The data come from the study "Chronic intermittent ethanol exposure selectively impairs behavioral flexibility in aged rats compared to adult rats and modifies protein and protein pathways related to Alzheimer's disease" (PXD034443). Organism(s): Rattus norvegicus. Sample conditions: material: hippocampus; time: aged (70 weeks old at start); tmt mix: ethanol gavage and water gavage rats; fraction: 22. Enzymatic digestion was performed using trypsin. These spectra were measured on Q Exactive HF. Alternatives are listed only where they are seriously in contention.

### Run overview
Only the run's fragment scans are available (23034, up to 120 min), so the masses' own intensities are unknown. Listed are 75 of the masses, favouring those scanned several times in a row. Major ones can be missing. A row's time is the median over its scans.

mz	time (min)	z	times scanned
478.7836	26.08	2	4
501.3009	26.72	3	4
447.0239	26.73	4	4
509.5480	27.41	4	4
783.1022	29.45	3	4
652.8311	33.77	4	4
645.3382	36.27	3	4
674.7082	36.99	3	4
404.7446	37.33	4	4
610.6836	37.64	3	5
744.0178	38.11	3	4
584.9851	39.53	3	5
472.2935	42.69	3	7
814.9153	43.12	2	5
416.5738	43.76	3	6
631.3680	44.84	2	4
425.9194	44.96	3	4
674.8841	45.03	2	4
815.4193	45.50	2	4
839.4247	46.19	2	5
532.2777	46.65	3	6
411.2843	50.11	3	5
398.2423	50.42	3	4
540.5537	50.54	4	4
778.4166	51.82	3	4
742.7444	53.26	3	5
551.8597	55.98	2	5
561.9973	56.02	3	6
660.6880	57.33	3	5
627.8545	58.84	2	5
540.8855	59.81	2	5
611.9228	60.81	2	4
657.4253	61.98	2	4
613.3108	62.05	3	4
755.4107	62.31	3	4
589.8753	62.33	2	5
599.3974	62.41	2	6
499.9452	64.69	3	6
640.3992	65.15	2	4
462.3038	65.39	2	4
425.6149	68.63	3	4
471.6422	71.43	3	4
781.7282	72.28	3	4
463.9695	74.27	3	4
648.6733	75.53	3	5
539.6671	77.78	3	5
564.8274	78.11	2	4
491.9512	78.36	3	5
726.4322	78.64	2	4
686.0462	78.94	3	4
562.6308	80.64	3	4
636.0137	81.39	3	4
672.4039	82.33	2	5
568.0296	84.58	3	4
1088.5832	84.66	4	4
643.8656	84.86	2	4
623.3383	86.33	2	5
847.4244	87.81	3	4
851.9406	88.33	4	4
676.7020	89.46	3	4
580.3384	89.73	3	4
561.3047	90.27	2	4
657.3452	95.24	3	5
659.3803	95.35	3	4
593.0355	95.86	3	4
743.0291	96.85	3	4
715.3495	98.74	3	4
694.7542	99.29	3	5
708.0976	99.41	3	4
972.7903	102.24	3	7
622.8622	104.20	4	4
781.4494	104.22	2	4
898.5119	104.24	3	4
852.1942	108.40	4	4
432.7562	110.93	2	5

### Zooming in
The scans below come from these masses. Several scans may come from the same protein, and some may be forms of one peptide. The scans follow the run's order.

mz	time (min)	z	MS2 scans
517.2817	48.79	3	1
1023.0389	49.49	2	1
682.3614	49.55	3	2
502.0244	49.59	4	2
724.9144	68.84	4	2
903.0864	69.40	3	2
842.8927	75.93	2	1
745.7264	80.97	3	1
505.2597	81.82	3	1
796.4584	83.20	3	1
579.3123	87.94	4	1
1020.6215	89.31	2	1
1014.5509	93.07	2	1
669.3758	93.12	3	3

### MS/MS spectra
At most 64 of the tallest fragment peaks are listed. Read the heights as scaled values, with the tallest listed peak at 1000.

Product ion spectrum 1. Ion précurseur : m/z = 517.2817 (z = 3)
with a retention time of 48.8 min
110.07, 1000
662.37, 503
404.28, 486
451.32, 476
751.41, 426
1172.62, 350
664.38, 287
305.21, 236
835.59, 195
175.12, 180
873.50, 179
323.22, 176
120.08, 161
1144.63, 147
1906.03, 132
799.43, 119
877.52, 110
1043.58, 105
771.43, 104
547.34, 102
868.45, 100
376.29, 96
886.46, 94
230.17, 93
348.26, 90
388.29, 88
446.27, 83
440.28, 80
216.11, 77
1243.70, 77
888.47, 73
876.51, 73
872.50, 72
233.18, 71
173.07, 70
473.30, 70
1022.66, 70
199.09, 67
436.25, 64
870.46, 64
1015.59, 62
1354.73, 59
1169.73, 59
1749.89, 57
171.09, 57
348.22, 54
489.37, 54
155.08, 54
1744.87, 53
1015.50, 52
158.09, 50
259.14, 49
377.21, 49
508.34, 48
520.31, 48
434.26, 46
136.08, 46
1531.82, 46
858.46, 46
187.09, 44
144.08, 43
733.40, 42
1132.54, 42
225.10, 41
Fragment annotation:
- imm. H, 110.07
- b3, 662.37
- y7, 751.41
- y6, 664.38
- intact tag, 305.21
- y1, 175.12
- imm. F, 120.08
- b4, 799.43
- a4, 771.43
- b2, 547.34
- b5-H2O, 868.45
- b5, 886.46
- y4, 446.27
- y8, 888.47
- y8-H2O, 870.46
- y1-NH3, 158.09
- y2-NH3, 259.14
- a5, 858.46
- y7-H2O, 733.40
- y10, 1132.54
- int. HS, 225.10
Sequence: (tmtpro)-LEDHSFAGLTR
Conf.: near certain
Source protein: RCG46435, isoform CRA_a (Lrrn2, A6IC64)

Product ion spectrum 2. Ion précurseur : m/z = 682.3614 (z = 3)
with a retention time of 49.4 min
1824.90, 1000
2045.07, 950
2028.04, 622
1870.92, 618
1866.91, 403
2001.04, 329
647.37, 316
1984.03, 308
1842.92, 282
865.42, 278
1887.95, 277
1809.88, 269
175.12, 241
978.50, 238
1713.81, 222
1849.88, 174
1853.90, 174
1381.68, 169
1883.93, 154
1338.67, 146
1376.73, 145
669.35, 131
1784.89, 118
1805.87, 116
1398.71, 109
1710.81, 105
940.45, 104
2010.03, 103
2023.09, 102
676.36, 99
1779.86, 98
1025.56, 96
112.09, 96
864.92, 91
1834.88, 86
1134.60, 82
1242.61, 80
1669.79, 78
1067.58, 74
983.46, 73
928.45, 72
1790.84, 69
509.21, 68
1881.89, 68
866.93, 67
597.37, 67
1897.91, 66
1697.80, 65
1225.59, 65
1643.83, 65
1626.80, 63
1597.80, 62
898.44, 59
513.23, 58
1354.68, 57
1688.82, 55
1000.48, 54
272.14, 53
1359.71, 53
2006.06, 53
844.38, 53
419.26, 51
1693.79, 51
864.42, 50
Fragment annotation:
- prec, 2045.07
- b3, 647.37
- y1, 175.12
- y8, 978.50
- y11-NH3, 1381.68
- y11, 1398.71
- prec-H2O^3, 676.36
- imm. R-NH3, 112.09
- y9, 1134.60
- b6, 1067.58
- b11, 1643.83
- y2-NH3, 272.14
- b1, 419.26
- y7-NH3, 864.42
Sequence: (tmtpro)-NLDIERPTYTNLNR + a sodium ion in place of a proton (+21.982 Da) (site open)
Conf.: toss-up
Source protein: Tubulin alpha-1A chain (Tuba1a, P68370) (or a close relative), if the peptide is right

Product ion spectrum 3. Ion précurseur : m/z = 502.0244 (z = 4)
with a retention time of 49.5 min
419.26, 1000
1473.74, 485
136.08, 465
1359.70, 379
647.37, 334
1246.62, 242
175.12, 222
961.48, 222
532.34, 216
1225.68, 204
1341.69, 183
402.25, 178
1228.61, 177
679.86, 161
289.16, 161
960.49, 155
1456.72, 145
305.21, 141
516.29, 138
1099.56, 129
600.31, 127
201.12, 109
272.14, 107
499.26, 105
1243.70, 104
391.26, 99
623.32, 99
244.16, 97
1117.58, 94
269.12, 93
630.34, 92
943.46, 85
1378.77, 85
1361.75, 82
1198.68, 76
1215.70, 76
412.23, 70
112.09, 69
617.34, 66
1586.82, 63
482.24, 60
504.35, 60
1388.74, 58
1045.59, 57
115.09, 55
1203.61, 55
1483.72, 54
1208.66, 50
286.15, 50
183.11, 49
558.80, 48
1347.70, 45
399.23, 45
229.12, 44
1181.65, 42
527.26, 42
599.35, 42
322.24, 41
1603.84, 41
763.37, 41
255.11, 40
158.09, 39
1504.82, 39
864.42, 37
Fragment annotation:
- b1, 419.26
- y12, 1473.74
- imm. Y, 136.08
- b3, 647.37
- y1, 175.12
- b2, 532.34
- b8, 1225.68
- y11-NH3, 1341.69
- y3, 402.25
- y10-NH3, 1228.61
- y11^2, 679.86
- y2, 289.16
- y8, 960.49
- y12-NH3, 1456.72
- intact tag, 305.21
- y4, 516.29
- y9-NH3, 1099.56
- y5-NH3, 600.31
- int. LD-CO, 201.12
- y2-NH3, 272.14
- y4-NH3, 499.26
- a1, 391.26
- y10^2, 623.32
- b3-NH3, 630.34
- y8-NH3, 943.46
- imm. R-NH3, 112.09
- y5, 617.34
- y13, 1586.82
- a2, 504.35
- b9, 1388.74
- b6, 1045.59
- b8-NH3, 1208.66
- int. ER, 286.15
- y9^2, 558.80
- int. IER, 399.23
- int. LD, 229.12
- b11, 1603.84
- y6-NH3, 763.37
- y1-NH3, 158.09
Sequence: (tmtpro)-NLDIERPT(-h2o)YTNLNR
Conf.: very likely
Source protein: Tubulin alpha-1A chain (Tuba1a, P68370) (or a close relative)

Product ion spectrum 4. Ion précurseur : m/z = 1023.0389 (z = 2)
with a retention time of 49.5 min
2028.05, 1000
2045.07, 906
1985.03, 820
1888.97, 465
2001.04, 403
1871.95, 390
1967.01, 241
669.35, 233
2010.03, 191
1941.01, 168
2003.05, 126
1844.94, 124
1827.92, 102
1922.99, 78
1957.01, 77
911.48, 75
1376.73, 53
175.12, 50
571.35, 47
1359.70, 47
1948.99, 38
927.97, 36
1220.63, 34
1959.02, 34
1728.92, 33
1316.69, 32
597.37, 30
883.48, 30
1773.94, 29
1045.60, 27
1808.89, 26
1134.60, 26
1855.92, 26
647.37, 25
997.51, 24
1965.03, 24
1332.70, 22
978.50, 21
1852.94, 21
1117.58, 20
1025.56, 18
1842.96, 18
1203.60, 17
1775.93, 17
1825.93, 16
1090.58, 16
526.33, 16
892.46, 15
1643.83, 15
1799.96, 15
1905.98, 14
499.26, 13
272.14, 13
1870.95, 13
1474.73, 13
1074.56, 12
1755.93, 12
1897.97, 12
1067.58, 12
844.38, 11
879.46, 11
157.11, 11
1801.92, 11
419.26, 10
Fragment annotation:
- prec, 2045.07
- b3, 669.35
- b5, 911.48
- y11, 1376.73
- y1, 175.12
- y11-NH3, 1359.70
- a5, 883.48
- y9, 1134.60
- y8, 978.50
- b13-H2O, 1852.94
- y9-NH3, 1117.58
- a13, 1842.96
- b11, 1643.83
- y4-NH3, 499.26
- y2-NH3, 272.14
- b13, 1870.95
- b6, 1067.58
- y1-H2O, 157.11
- b1, 419.26
Sequence: (tmtpro)-NLDIERPTYTNLNR plus a sodium ion in place of a proton (+21.982 Da), site not determined
Conf.: toss-up
Source protein: Tubulin alpha-1A chain (Tuba1a, P68370) (or a close relative), if the peptide is right

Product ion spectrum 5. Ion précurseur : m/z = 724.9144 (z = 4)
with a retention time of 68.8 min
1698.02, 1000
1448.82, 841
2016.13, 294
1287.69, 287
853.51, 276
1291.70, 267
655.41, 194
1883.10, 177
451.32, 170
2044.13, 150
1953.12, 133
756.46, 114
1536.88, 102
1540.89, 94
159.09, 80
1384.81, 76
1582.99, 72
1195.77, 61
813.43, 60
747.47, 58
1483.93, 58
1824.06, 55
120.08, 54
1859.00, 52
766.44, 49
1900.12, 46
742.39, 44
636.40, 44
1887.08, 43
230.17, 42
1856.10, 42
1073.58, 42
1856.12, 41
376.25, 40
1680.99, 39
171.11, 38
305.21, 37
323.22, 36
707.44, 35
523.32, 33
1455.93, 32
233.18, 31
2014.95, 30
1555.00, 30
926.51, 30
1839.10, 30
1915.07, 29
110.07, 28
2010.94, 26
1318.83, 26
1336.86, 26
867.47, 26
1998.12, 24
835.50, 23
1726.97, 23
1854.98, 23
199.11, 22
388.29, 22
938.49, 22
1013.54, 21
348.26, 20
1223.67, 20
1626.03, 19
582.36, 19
Fragment annotation:
- b9, 1698.02
- prec^2, 1448.82
- a11, 2016.13
- y5, 853.51
- y3, 655.41
- y1, 451.32
- b11, 2044.13
- y4, 756.46
- imm. W, 159.09
- b8, 1582.99
- b7, 1483.93
- imm. F, 120.08
- b9-NH3, 1680.99
- intact tag, 305.21
- a7, 1455.93
- a8, 1555.00
- b6-H2O, 1318.83
- b6, 1336.86
- y5-H2O, 835.50
- y6, 1013.54
- b15^2, 1223.67
Sequence: (tmtpro)-TK(tmtpro)RTIQFVDWC(cam)PTGFK(tmtpro)
Conf.: near certain
Source protein: Tubulin alpha-1A chain (Tuba1a, P68370) (or a close relative)

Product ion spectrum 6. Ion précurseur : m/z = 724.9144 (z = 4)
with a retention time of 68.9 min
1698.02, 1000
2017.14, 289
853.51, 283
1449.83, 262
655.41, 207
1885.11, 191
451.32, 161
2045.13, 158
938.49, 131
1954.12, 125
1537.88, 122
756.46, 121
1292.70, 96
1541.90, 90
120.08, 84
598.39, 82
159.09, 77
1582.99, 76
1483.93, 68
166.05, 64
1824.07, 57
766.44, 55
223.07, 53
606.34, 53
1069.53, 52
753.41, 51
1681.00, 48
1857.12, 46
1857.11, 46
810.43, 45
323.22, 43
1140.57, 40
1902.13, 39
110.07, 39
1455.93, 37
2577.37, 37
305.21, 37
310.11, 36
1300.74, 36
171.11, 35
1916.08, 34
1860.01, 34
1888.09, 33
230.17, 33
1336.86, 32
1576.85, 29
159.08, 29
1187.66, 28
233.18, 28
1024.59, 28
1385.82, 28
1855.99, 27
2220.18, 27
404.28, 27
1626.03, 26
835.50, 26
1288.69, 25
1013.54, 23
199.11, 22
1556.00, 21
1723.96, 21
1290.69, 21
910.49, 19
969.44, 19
Same precursor as scan 5 and at about the same time. The peaks in common include that scan's b7, b8, b9, y1, y3, y4, y5 and y6.
Fragment annotation:
- b9, 1698.02
- y5, 853.51
- y3, 655.41
- y1, 451.32
- y4, 756.46
- imm. F, 120.08
- y2, 598.39
- imm. W, 159.09
- b8, 1582.99
- b7, 1483.93
- b9-NH3, 1681.00
- a7, 1455.93
- intact tag, 305.21
- int. PT-CO, 171.11
- b6, 1336.86
- int. TG, 159.08
- y5-H2O, 835.50
- y6, 1013.54
- int. PT, 199.11
Sequence: (tmtpro)-TK(tmtpro)RTIQFVDWC(cam)PTGFK(tmtpro)
Conf.: near certain
Source protein: Tubulin alpha-1A chain (Tuba1a, P68370) (or a close relative)

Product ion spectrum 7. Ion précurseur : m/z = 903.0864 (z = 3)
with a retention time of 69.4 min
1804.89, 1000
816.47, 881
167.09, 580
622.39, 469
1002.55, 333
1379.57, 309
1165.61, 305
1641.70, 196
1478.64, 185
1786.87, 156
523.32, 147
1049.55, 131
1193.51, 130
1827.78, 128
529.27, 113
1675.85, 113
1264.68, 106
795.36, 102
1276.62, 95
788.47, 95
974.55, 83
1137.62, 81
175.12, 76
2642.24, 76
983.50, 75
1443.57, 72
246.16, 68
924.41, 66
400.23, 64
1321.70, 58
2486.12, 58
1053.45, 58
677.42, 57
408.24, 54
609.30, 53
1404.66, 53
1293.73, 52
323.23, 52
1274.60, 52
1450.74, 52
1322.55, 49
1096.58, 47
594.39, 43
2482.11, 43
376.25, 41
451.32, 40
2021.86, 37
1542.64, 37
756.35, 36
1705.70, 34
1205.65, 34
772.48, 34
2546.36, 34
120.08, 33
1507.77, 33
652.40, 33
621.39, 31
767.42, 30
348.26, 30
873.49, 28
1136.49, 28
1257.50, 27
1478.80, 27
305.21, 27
Fragment annotation:
- b4, 816.47
- b3, 622.39
- b5, 1002.55
- y13-CH4SO, 1379.57
- b6, 1165.61
- y15-CH4SO, 1641.70
- y14-CH4SO, 1478.64
- b2, 523.32
- y11-CH4SO, 1193.51
- y16-CH4SO, 1827.78
- b7, 1264.68
- y7, 795.36
- a4, 788.47
- a5, 974.55
- a6, 1137.62
- y1, 175.12
- y13, 1443.57
- y2, 246.16
- y8, 924.41
- b8, 1321.70
- y9, 1053.45
- y5, 609.30
- b9, 1450.74
- y12-CH4SO, 1322.55
- a3, 594.39
- b1, 376.25
- y17-CH4SO, 2021.86
- y14, 1542.64
- y15, 1705.70
- imm. F, 120.08
- b10, 1507.77
- a1, 348.26
- y10-CH4SO, 1136.49
- y11, 1257.50
- intact tag, 305.21
Sequence: (tmtpro)-AFVH(cam)WYVGEGM(ox)EEGEFSEAR
Conf.: very likely
Source protein: Tubulin alpha-1A chain (Tuba1a, P68370) (or a close relative)

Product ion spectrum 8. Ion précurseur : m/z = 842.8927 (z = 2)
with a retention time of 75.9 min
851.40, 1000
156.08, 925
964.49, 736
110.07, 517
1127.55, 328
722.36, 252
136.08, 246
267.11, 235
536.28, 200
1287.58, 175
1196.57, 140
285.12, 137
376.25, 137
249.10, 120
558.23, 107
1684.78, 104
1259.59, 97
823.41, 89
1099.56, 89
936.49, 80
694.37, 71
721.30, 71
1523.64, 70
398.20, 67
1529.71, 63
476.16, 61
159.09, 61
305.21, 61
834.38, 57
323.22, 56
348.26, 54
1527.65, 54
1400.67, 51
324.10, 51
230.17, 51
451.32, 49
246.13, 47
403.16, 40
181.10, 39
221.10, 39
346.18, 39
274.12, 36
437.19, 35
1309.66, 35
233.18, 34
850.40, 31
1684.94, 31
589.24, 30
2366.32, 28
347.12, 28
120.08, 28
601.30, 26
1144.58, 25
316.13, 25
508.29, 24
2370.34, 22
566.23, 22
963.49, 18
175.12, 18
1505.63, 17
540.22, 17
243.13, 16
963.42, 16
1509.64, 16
Fragment annotation:
- b4, 851.40
- y1, 156.08
- b5, 964.49
- imm. H, 110.07
- b6, 1127.55
- b3, 722.36
- imm. Y, 136.08
- y2-H2O, 267.11
- b2, 536.28
- b7, 1287.58
- y2, 285.12
- b1, 376.25
- y4, 558.23
- prec, 1684.78
- a7, 1259.59
- a4, 823.41
- a6, 1099.56
- a5, 936.49
- a3, 694.37
- y5, 721.30
- y3, 398.20
- b9, 1529.71
- int. C(cam)WE, 476.16
- imm. W, 159.09
- intact tag, 305.21
- y6, 834.38
- a1, 348.26
- b8, 1400.67
- int. YC(cam), 324.10
- int. C(cam)L-CO, 246.13
- int. C(cam)LE, 403.16
- int. C(cam)L, 274.12
- int. LYC(cam), 437.19
- int. C(cam)WEL, 589.24
- int. C(cam)W, 347.12
- int. WE, 316.13
- a2, 508.29
- int. ELYC(cam), 566.23
- y4-H2O, 540.22
- int. EL, 243.13
- y7, 963.42
Sequence: (tmtpro)-AC(cam)WELYC(cam)LEH
Conf.: near certain
Source protein: Tubulin alpha-1A chain (Tuba1a, P68370) (or a close relative)

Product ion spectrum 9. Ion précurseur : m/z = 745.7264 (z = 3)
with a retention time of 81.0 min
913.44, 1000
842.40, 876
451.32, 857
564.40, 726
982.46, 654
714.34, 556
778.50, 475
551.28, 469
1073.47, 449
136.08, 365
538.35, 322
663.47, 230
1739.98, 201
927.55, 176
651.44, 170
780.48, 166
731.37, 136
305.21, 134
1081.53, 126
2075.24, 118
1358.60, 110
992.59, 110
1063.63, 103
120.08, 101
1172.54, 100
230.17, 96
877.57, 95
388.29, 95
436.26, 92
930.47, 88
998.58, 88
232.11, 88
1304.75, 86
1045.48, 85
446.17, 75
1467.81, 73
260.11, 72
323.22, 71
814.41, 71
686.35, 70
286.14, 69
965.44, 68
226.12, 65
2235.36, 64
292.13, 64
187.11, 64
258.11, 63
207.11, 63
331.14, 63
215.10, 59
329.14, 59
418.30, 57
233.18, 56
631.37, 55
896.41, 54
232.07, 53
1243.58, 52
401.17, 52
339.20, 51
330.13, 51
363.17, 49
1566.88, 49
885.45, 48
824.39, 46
Fragment annotation:
- b5, 913.44
- b4, 842.40
- y1, 451.32
- y2, 564.40
- b3, 714.34
- y4, 778.50
- b2, 551.28
- b6, 1073.47
- imm. Y, 136.08
- y3, 663.47
- intact tag, 305.21
- b9, 1358.60
- y6, 992.59
- y7, 1063.63
- b7, 1172.54
- y5, 877.57
- b1, 436.26
- int. C(cam)V-CO, 232.11
- a6, 1045.48
- int. C(cam)VAD, 446.17
- int. C(cam)V, 260.11
- a4, 814.41
- a3, 686.35
- int. VAD, 286.14
- int. YQ, 292.13
- int. DV-CO, 187.11
- int. AC(cam)V, 331.14
- int. DV, 215.10
- b5-NH3, 896.41
- int. AC(cam), 232.07
- b8, 1243.58
- int. ADVD, 401.17
- int. DVD, 330.13
- int. YQA, 363.17
- a5, 885.45
- b4-H2O, 824.39
Sequence: (tmtpro)-MDYQAC(cam)VADVDVLK(tmtpro)
Conf.: near certain
Source protein: Threonine synthase-like 1 (Thnsl1, E9PTK4)

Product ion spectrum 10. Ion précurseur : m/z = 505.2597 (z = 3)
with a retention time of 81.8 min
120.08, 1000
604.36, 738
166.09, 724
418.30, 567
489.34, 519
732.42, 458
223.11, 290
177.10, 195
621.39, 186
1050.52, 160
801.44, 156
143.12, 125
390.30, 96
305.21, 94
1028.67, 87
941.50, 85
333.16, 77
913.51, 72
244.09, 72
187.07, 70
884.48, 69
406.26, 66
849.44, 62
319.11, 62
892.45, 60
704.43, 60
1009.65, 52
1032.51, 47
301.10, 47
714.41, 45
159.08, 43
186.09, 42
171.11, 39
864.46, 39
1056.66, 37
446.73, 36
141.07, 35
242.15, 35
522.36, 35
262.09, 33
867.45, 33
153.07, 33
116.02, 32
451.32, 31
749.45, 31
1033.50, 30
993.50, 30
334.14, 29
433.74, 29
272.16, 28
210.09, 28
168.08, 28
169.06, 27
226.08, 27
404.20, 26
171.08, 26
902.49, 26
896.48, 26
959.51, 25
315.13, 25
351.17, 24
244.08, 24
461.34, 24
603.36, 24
Fragment annotation:
- imm. F, 120.08
- b3, 604.36
- y1, 166.09
- b1, 418.30
- b2, 489.34
- b4, 732.42
- y2, 223.11
- b7, 1050.52
- int. GL-CO, 143.12
- a1, 390.30
- intact tag, 305.21
- y3-H2O, 333.16
- int. DQ, 244.09
- int. AD, 187.07
- int. C(cam)TG, 319.11
- b5, 892.45
- a4, 704.43
- b7-H2O, 1032.51
- int. C(cam)TG-H2O, 301.10
- b4-H2O, 714.41
- int. TG, 159.08
- int. QG, 186.09
- int. GL, 171.11
- a5, 864.46
- int. TG-H2O, 141.07
- int. LQ, 242.15
- int. C(cam)T, 262.09
- b7-NH3, 1033.50
- b6, 993.50
- y3-NH3, 334.14
- int. TGL, 272.16
- int. ADQ, 315.13
- y3, 351.17
- int. C(cam)T-H2O, 244.08
- a2, 461.34
Sequence: (tmtpro)-LADQC(cam)TGLQGF
Conf.: near certain
Source protein: Tubulin alpha-1A chain (Tuba1a, P68370) (or a close relative)

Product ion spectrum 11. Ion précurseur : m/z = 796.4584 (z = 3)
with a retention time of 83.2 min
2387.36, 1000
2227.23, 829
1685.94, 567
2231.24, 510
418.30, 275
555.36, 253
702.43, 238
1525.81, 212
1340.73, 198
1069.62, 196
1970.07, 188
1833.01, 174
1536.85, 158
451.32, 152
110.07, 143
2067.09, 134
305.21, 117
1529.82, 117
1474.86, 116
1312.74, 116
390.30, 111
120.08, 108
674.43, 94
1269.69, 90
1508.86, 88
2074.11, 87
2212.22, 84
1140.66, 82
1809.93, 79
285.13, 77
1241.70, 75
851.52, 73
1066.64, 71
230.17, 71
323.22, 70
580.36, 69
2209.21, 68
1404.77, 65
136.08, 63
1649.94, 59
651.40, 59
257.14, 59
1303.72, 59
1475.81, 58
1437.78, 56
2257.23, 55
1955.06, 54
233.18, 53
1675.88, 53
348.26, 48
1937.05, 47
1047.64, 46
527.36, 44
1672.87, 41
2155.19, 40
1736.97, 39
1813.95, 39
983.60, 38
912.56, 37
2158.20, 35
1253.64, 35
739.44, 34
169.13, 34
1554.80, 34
Fragment annotation: none made
Sequence: no confident match

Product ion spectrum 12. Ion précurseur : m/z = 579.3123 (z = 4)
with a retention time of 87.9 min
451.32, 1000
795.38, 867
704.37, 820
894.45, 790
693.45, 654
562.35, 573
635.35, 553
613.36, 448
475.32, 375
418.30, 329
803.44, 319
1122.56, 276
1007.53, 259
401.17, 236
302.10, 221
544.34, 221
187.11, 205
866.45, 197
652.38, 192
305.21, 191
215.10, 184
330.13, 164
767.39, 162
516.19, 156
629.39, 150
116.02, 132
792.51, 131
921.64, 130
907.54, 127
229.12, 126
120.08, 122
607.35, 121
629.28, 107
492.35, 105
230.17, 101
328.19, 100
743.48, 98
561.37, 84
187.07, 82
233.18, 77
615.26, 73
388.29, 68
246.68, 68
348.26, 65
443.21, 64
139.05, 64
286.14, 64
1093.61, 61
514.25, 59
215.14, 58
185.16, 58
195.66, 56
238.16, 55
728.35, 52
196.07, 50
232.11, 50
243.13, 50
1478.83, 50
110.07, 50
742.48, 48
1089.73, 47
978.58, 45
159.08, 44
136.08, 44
Fragment annotation:
- y1, 451.32
- b4, 795.38
- b5, 894.45
- y3, 693.45
- y2-H2O, 562.35
- b3, 635.35
- b2, 475.32
- b1, 418.30
- b7, 1122.56
- b6, 1007.53
- int. DVDA, 401.17
- int. DAD, 302.10
- int. DV-CO, 187.11
- a5, 866.45
- intact tag, 305.21
- int. DV, 215.10
- int. DVD, 330.13
- a4, 767.39
- y4, 792.51
- y5, 907.54
- int. ID, 229.12
- a3, 607.35
- int. VID, 328.19
- int. DA, 187.07
- int. IDVD, 443.21
- int. VDA, 286.14
- y7, 1093.61
- int. LE-CO, 215.14
- int. LE, 243.13
- y6, 978.58
- int. DA-CO, 159.08
Sequence: (tmtpro)-LGC(cam)C(cam)VIDVDADVLEK(tmtpro)
Conf.: near certain
Source protein: Threonine synthase-like 1 (Thnsl1, E9PTK4)

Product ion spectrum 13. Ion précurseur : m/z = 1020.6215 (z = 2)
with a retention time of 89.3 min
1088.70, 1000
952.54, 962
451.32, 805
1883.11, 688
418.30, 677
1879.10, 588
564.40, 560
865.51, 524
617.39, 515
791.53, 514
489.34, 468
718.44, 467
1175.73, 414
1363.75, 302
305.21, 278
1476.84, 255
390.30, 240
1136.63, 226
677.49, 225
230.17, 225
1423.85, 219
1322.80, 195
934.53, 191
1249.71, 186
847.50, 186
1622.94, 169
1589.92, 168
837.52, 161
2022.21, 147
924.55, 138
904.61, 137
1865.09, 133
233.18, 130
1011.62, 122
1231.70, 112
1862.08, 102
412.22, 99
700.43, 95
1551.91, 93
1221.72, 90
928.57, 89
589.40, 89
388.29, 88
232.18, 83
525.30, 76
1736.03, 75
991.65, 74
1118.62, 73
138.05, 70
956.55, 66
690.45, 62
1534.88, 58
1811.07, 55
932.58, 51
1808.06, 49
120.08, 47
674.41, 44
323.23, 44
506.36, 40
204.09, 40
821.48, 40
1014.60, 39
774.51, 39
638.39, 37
Fragment annotation:
- y7, 1088.70
- b6, 952.54
- y1, 451.32
- b1, 418.30
- y2, 564.40
- b5, 865.51
- b3, 617.39
- y4, 791.53
- b2, 489.34
- b4, 718.44
- y8, 1175.73
- b10, 1363.75
- intact tag, 305.21
- b11, 1476.84
- a1, 390.30
- b8, 1136.63
- y3, 677.49
- y10, 1423.85
- y9, 1322.80
- b6-H2O, 934.53
- b9, 1249.71
- b5-H2O, 847.50
- y12, 1622.94
- b12, 1589.92
- a5, 837.52
- a6, 924.55
- y5, 904.61
- prec-H2O^2, 1011.62
- b9-H2O, 1231.70
- int. PSIN, 412.22
- b4-H2O, 700.43
- y11, 1551.91
- a9, 1221.72
- a3, 589.40
- int. PSINI, 525.30
- y6, 991.65
- b8-H2O, 1118.62
- a4, 690.45
- y11-NH3, 1534.88
- imm. F, 120.08
- y4-NH3, 774.51
- int. PSINIL, 638.39
Sequence: (tmtpro)-LAQTFSPSINILK(tmtpro)
Conf.: near certain
Source protein: Threonine synthase-like 1 (Thnsl1, E9PTK4)

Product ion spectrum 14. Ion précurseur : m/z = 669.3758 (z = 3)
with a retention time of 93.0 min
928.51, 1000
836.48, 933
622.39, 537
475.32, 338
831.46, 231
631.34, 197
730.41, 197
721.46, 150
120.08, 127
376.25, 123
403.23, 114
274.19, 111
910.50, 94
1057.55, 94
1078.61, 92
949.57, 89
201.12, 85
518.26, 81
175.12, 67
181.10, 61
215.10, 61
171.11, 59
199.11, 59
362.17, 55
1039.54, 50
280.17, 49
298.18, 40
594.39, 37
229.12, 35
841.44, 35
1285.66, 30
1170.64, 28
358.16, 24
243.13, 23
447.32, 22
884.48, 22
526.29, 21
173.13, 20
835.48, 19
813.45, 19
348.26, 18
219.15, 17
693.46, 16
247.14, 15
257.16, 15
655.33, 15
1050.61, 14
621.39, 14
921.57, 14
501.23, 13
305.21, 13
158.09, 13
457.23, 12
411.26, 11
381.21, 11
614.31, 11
Fragment annotation:
- y8, 928.51
- b5, 836.48
- b3, 622.39
- b2, 475.32
- y7, 831.46
- y5, 631.34
- y6, 730.41
- b4, 721.46
- imm. F, 120.08
- b1, 376.25
- y3, 403.23
- y2, 274.19
- y8-H2O, 910.50
- y9, 1057.55
- b7, 1078.61
- b6, 949.57
- int. TV, 201.12
- y4, 518.26
- y1, 175.12
- int. PT-H2O, 181.10
- int. VD, 215.10
- int. PT-CO, 171.11
- int. PT, 199.11
- int. FVD, 362.17
- y9-H2O, 1039.54
- int. PTV-H2O, 280.17
- int. PTV, 298.18
- a3, 594.39
- int. DL, 229.12
- y11, 1285.66
- y10, 1170.64
- int. DLE, 358.16
- int. LE, 243.13
- a2, 447.32
- int. PTVID, 526.29
- int. TV-CO, 173.13
- y7-H2O, 813.45
- a1, 348.26
- int. VF-CO, 219.15
- a4, 693.46
- int. VF, 247.14
- y2-NH3, 257.16
- int. PTVIDE, 655.33
- a7, 1050.61
- a6, 921.57
- y4-NH3, 501.23
- intact tag, 305.21
- y1-NH3, 158.09
- int. VDLE, 457.23
- int. PTVI, 411.26
- y5-NH3, 614.31
Sequence: (tmtpro)-AVFVDLEPTVIDEVR
Conf.: near certain
Source protein: Tubulin alpha-1A chain (Tuba1a, P68370) (or a close relative)

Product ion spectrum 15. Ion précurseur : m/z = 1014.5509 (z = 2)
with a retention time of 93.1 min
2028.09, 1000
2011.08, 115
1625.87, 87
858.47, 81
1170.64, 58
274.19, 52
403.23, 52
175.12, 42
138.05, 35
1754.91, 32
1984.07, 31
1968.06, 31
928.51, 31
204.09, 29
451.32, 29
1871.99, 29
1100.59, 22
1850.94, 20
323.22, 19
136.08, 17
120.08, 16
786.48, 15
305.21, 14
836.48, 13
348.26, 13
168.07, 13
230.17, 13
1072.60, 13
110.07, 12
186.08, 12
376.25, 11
Fragment annotation:
- prec, 2028.09
- b12, 1625.87
- b5, 858.47
- y10, 1170.64
- y2, 274.19
- y3, 403.23
- y1, 175.12
- b13, 1754.91
- y8, 928.51
- b7, 1100.59
- imm. F, 120.08
- intact tag, 305.21
- a1, 348.26
- a7, 1072.60
- b1, 376.25
Sequence: (tmtpro)-AVFVDLEPTVIDEVR plus a sodium ion in place of a proton (+21.982 Da), site not determined
Conf.: toss-up
Source protein: Tubulin alpha-1A chain (Tuba1a, P68370) (or a close relative), if the peptide is right

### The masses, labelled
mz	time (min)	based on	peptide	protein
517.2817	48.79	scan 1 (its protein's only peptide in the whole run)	(tmtpro)-LEDHSFAGLTR	Lrrn2 (rests on one peptide)
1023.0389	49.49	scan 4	(tmtpro)-NLDIERPTYTNLNR and a sodium ion in place of a proton (+21.982 Da), position not fixed by the fragments (only a guess)	Tuba1a (or a close relative), if the peptide is right
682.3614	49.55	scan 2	(tmtpro)-NLDIERPTYTNLNR and a sodium ion in place of a proton (+21.982 Da), position not fixed by the fragments (only a guess)	Tuba1a (or a close relative), if the peptide is right
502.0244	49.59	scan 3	(tmtpro)-NLDIERPT(-h2o)YTNLNR	Tuba1a (or a close relative)
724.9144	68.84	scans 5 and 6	(tmtpro)-TK(tmtpro)RTIQFVDWC(cam)PTGFK(tmtpro)	Tuba1a (or a close relative)
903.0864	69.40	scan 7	(tmtpro)-AFVH(cam)WYVGEGM(ox)EEGEFSEAR	Tuba1a (or a close relative)
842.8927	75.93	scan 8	(tmtpro)-AC(cam)WELYC(cam)LEH	Tuba1a (or a close relative)
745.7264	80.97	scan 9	(tmtpro)-MDYQAC(cam)VADVDVLK(tmtpro)	Thnsl1
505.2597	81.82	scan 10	(tmtpro)-LADQC(cam)TGLQGF	Tuba1a (or a close relative)
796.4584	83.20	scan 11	unlabelled	-
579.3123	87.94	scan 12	(tmtpro)-LGC(cam)C(cam)VIDVDADVLEK(tmtpro)	Thnsl1
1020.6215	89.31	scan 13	(tmtpro)-LAQTFSPSINILK(tmtpro)	Thnsl1
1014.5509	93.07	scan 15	(tmtpro)-AVFVDLEPTVIDEVR with a sodium ion in place of a proton (+21.982 Da); the site is not settled (only a guess)	Tuba1a (or a close relative), if the peptide is right
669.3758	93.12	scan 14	(tmtpro)-AVFVDLEPTVIDEVR	Tuba1a (or a close relative)

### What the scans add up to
- Scans 3, 5, 6, 7, 8, 10 and 14: 6 peptides of Tubulin alpha-1A chain (Tuba1a, P68370). These scans cover residues 19-28, 65-79, 125-135, 216-229, 337-352 and 403-422 of its 451 residues. Each could also come from a close relative. Scans 2, 4 and 15 may belong here too.
- Scans 9, 12 and 13: 3 peptides of Threonine synthase-like 1 (Thnsl1, E9PTK4). These scans cover residues 79-93, 556-568 and 718-731 of its 745 residues.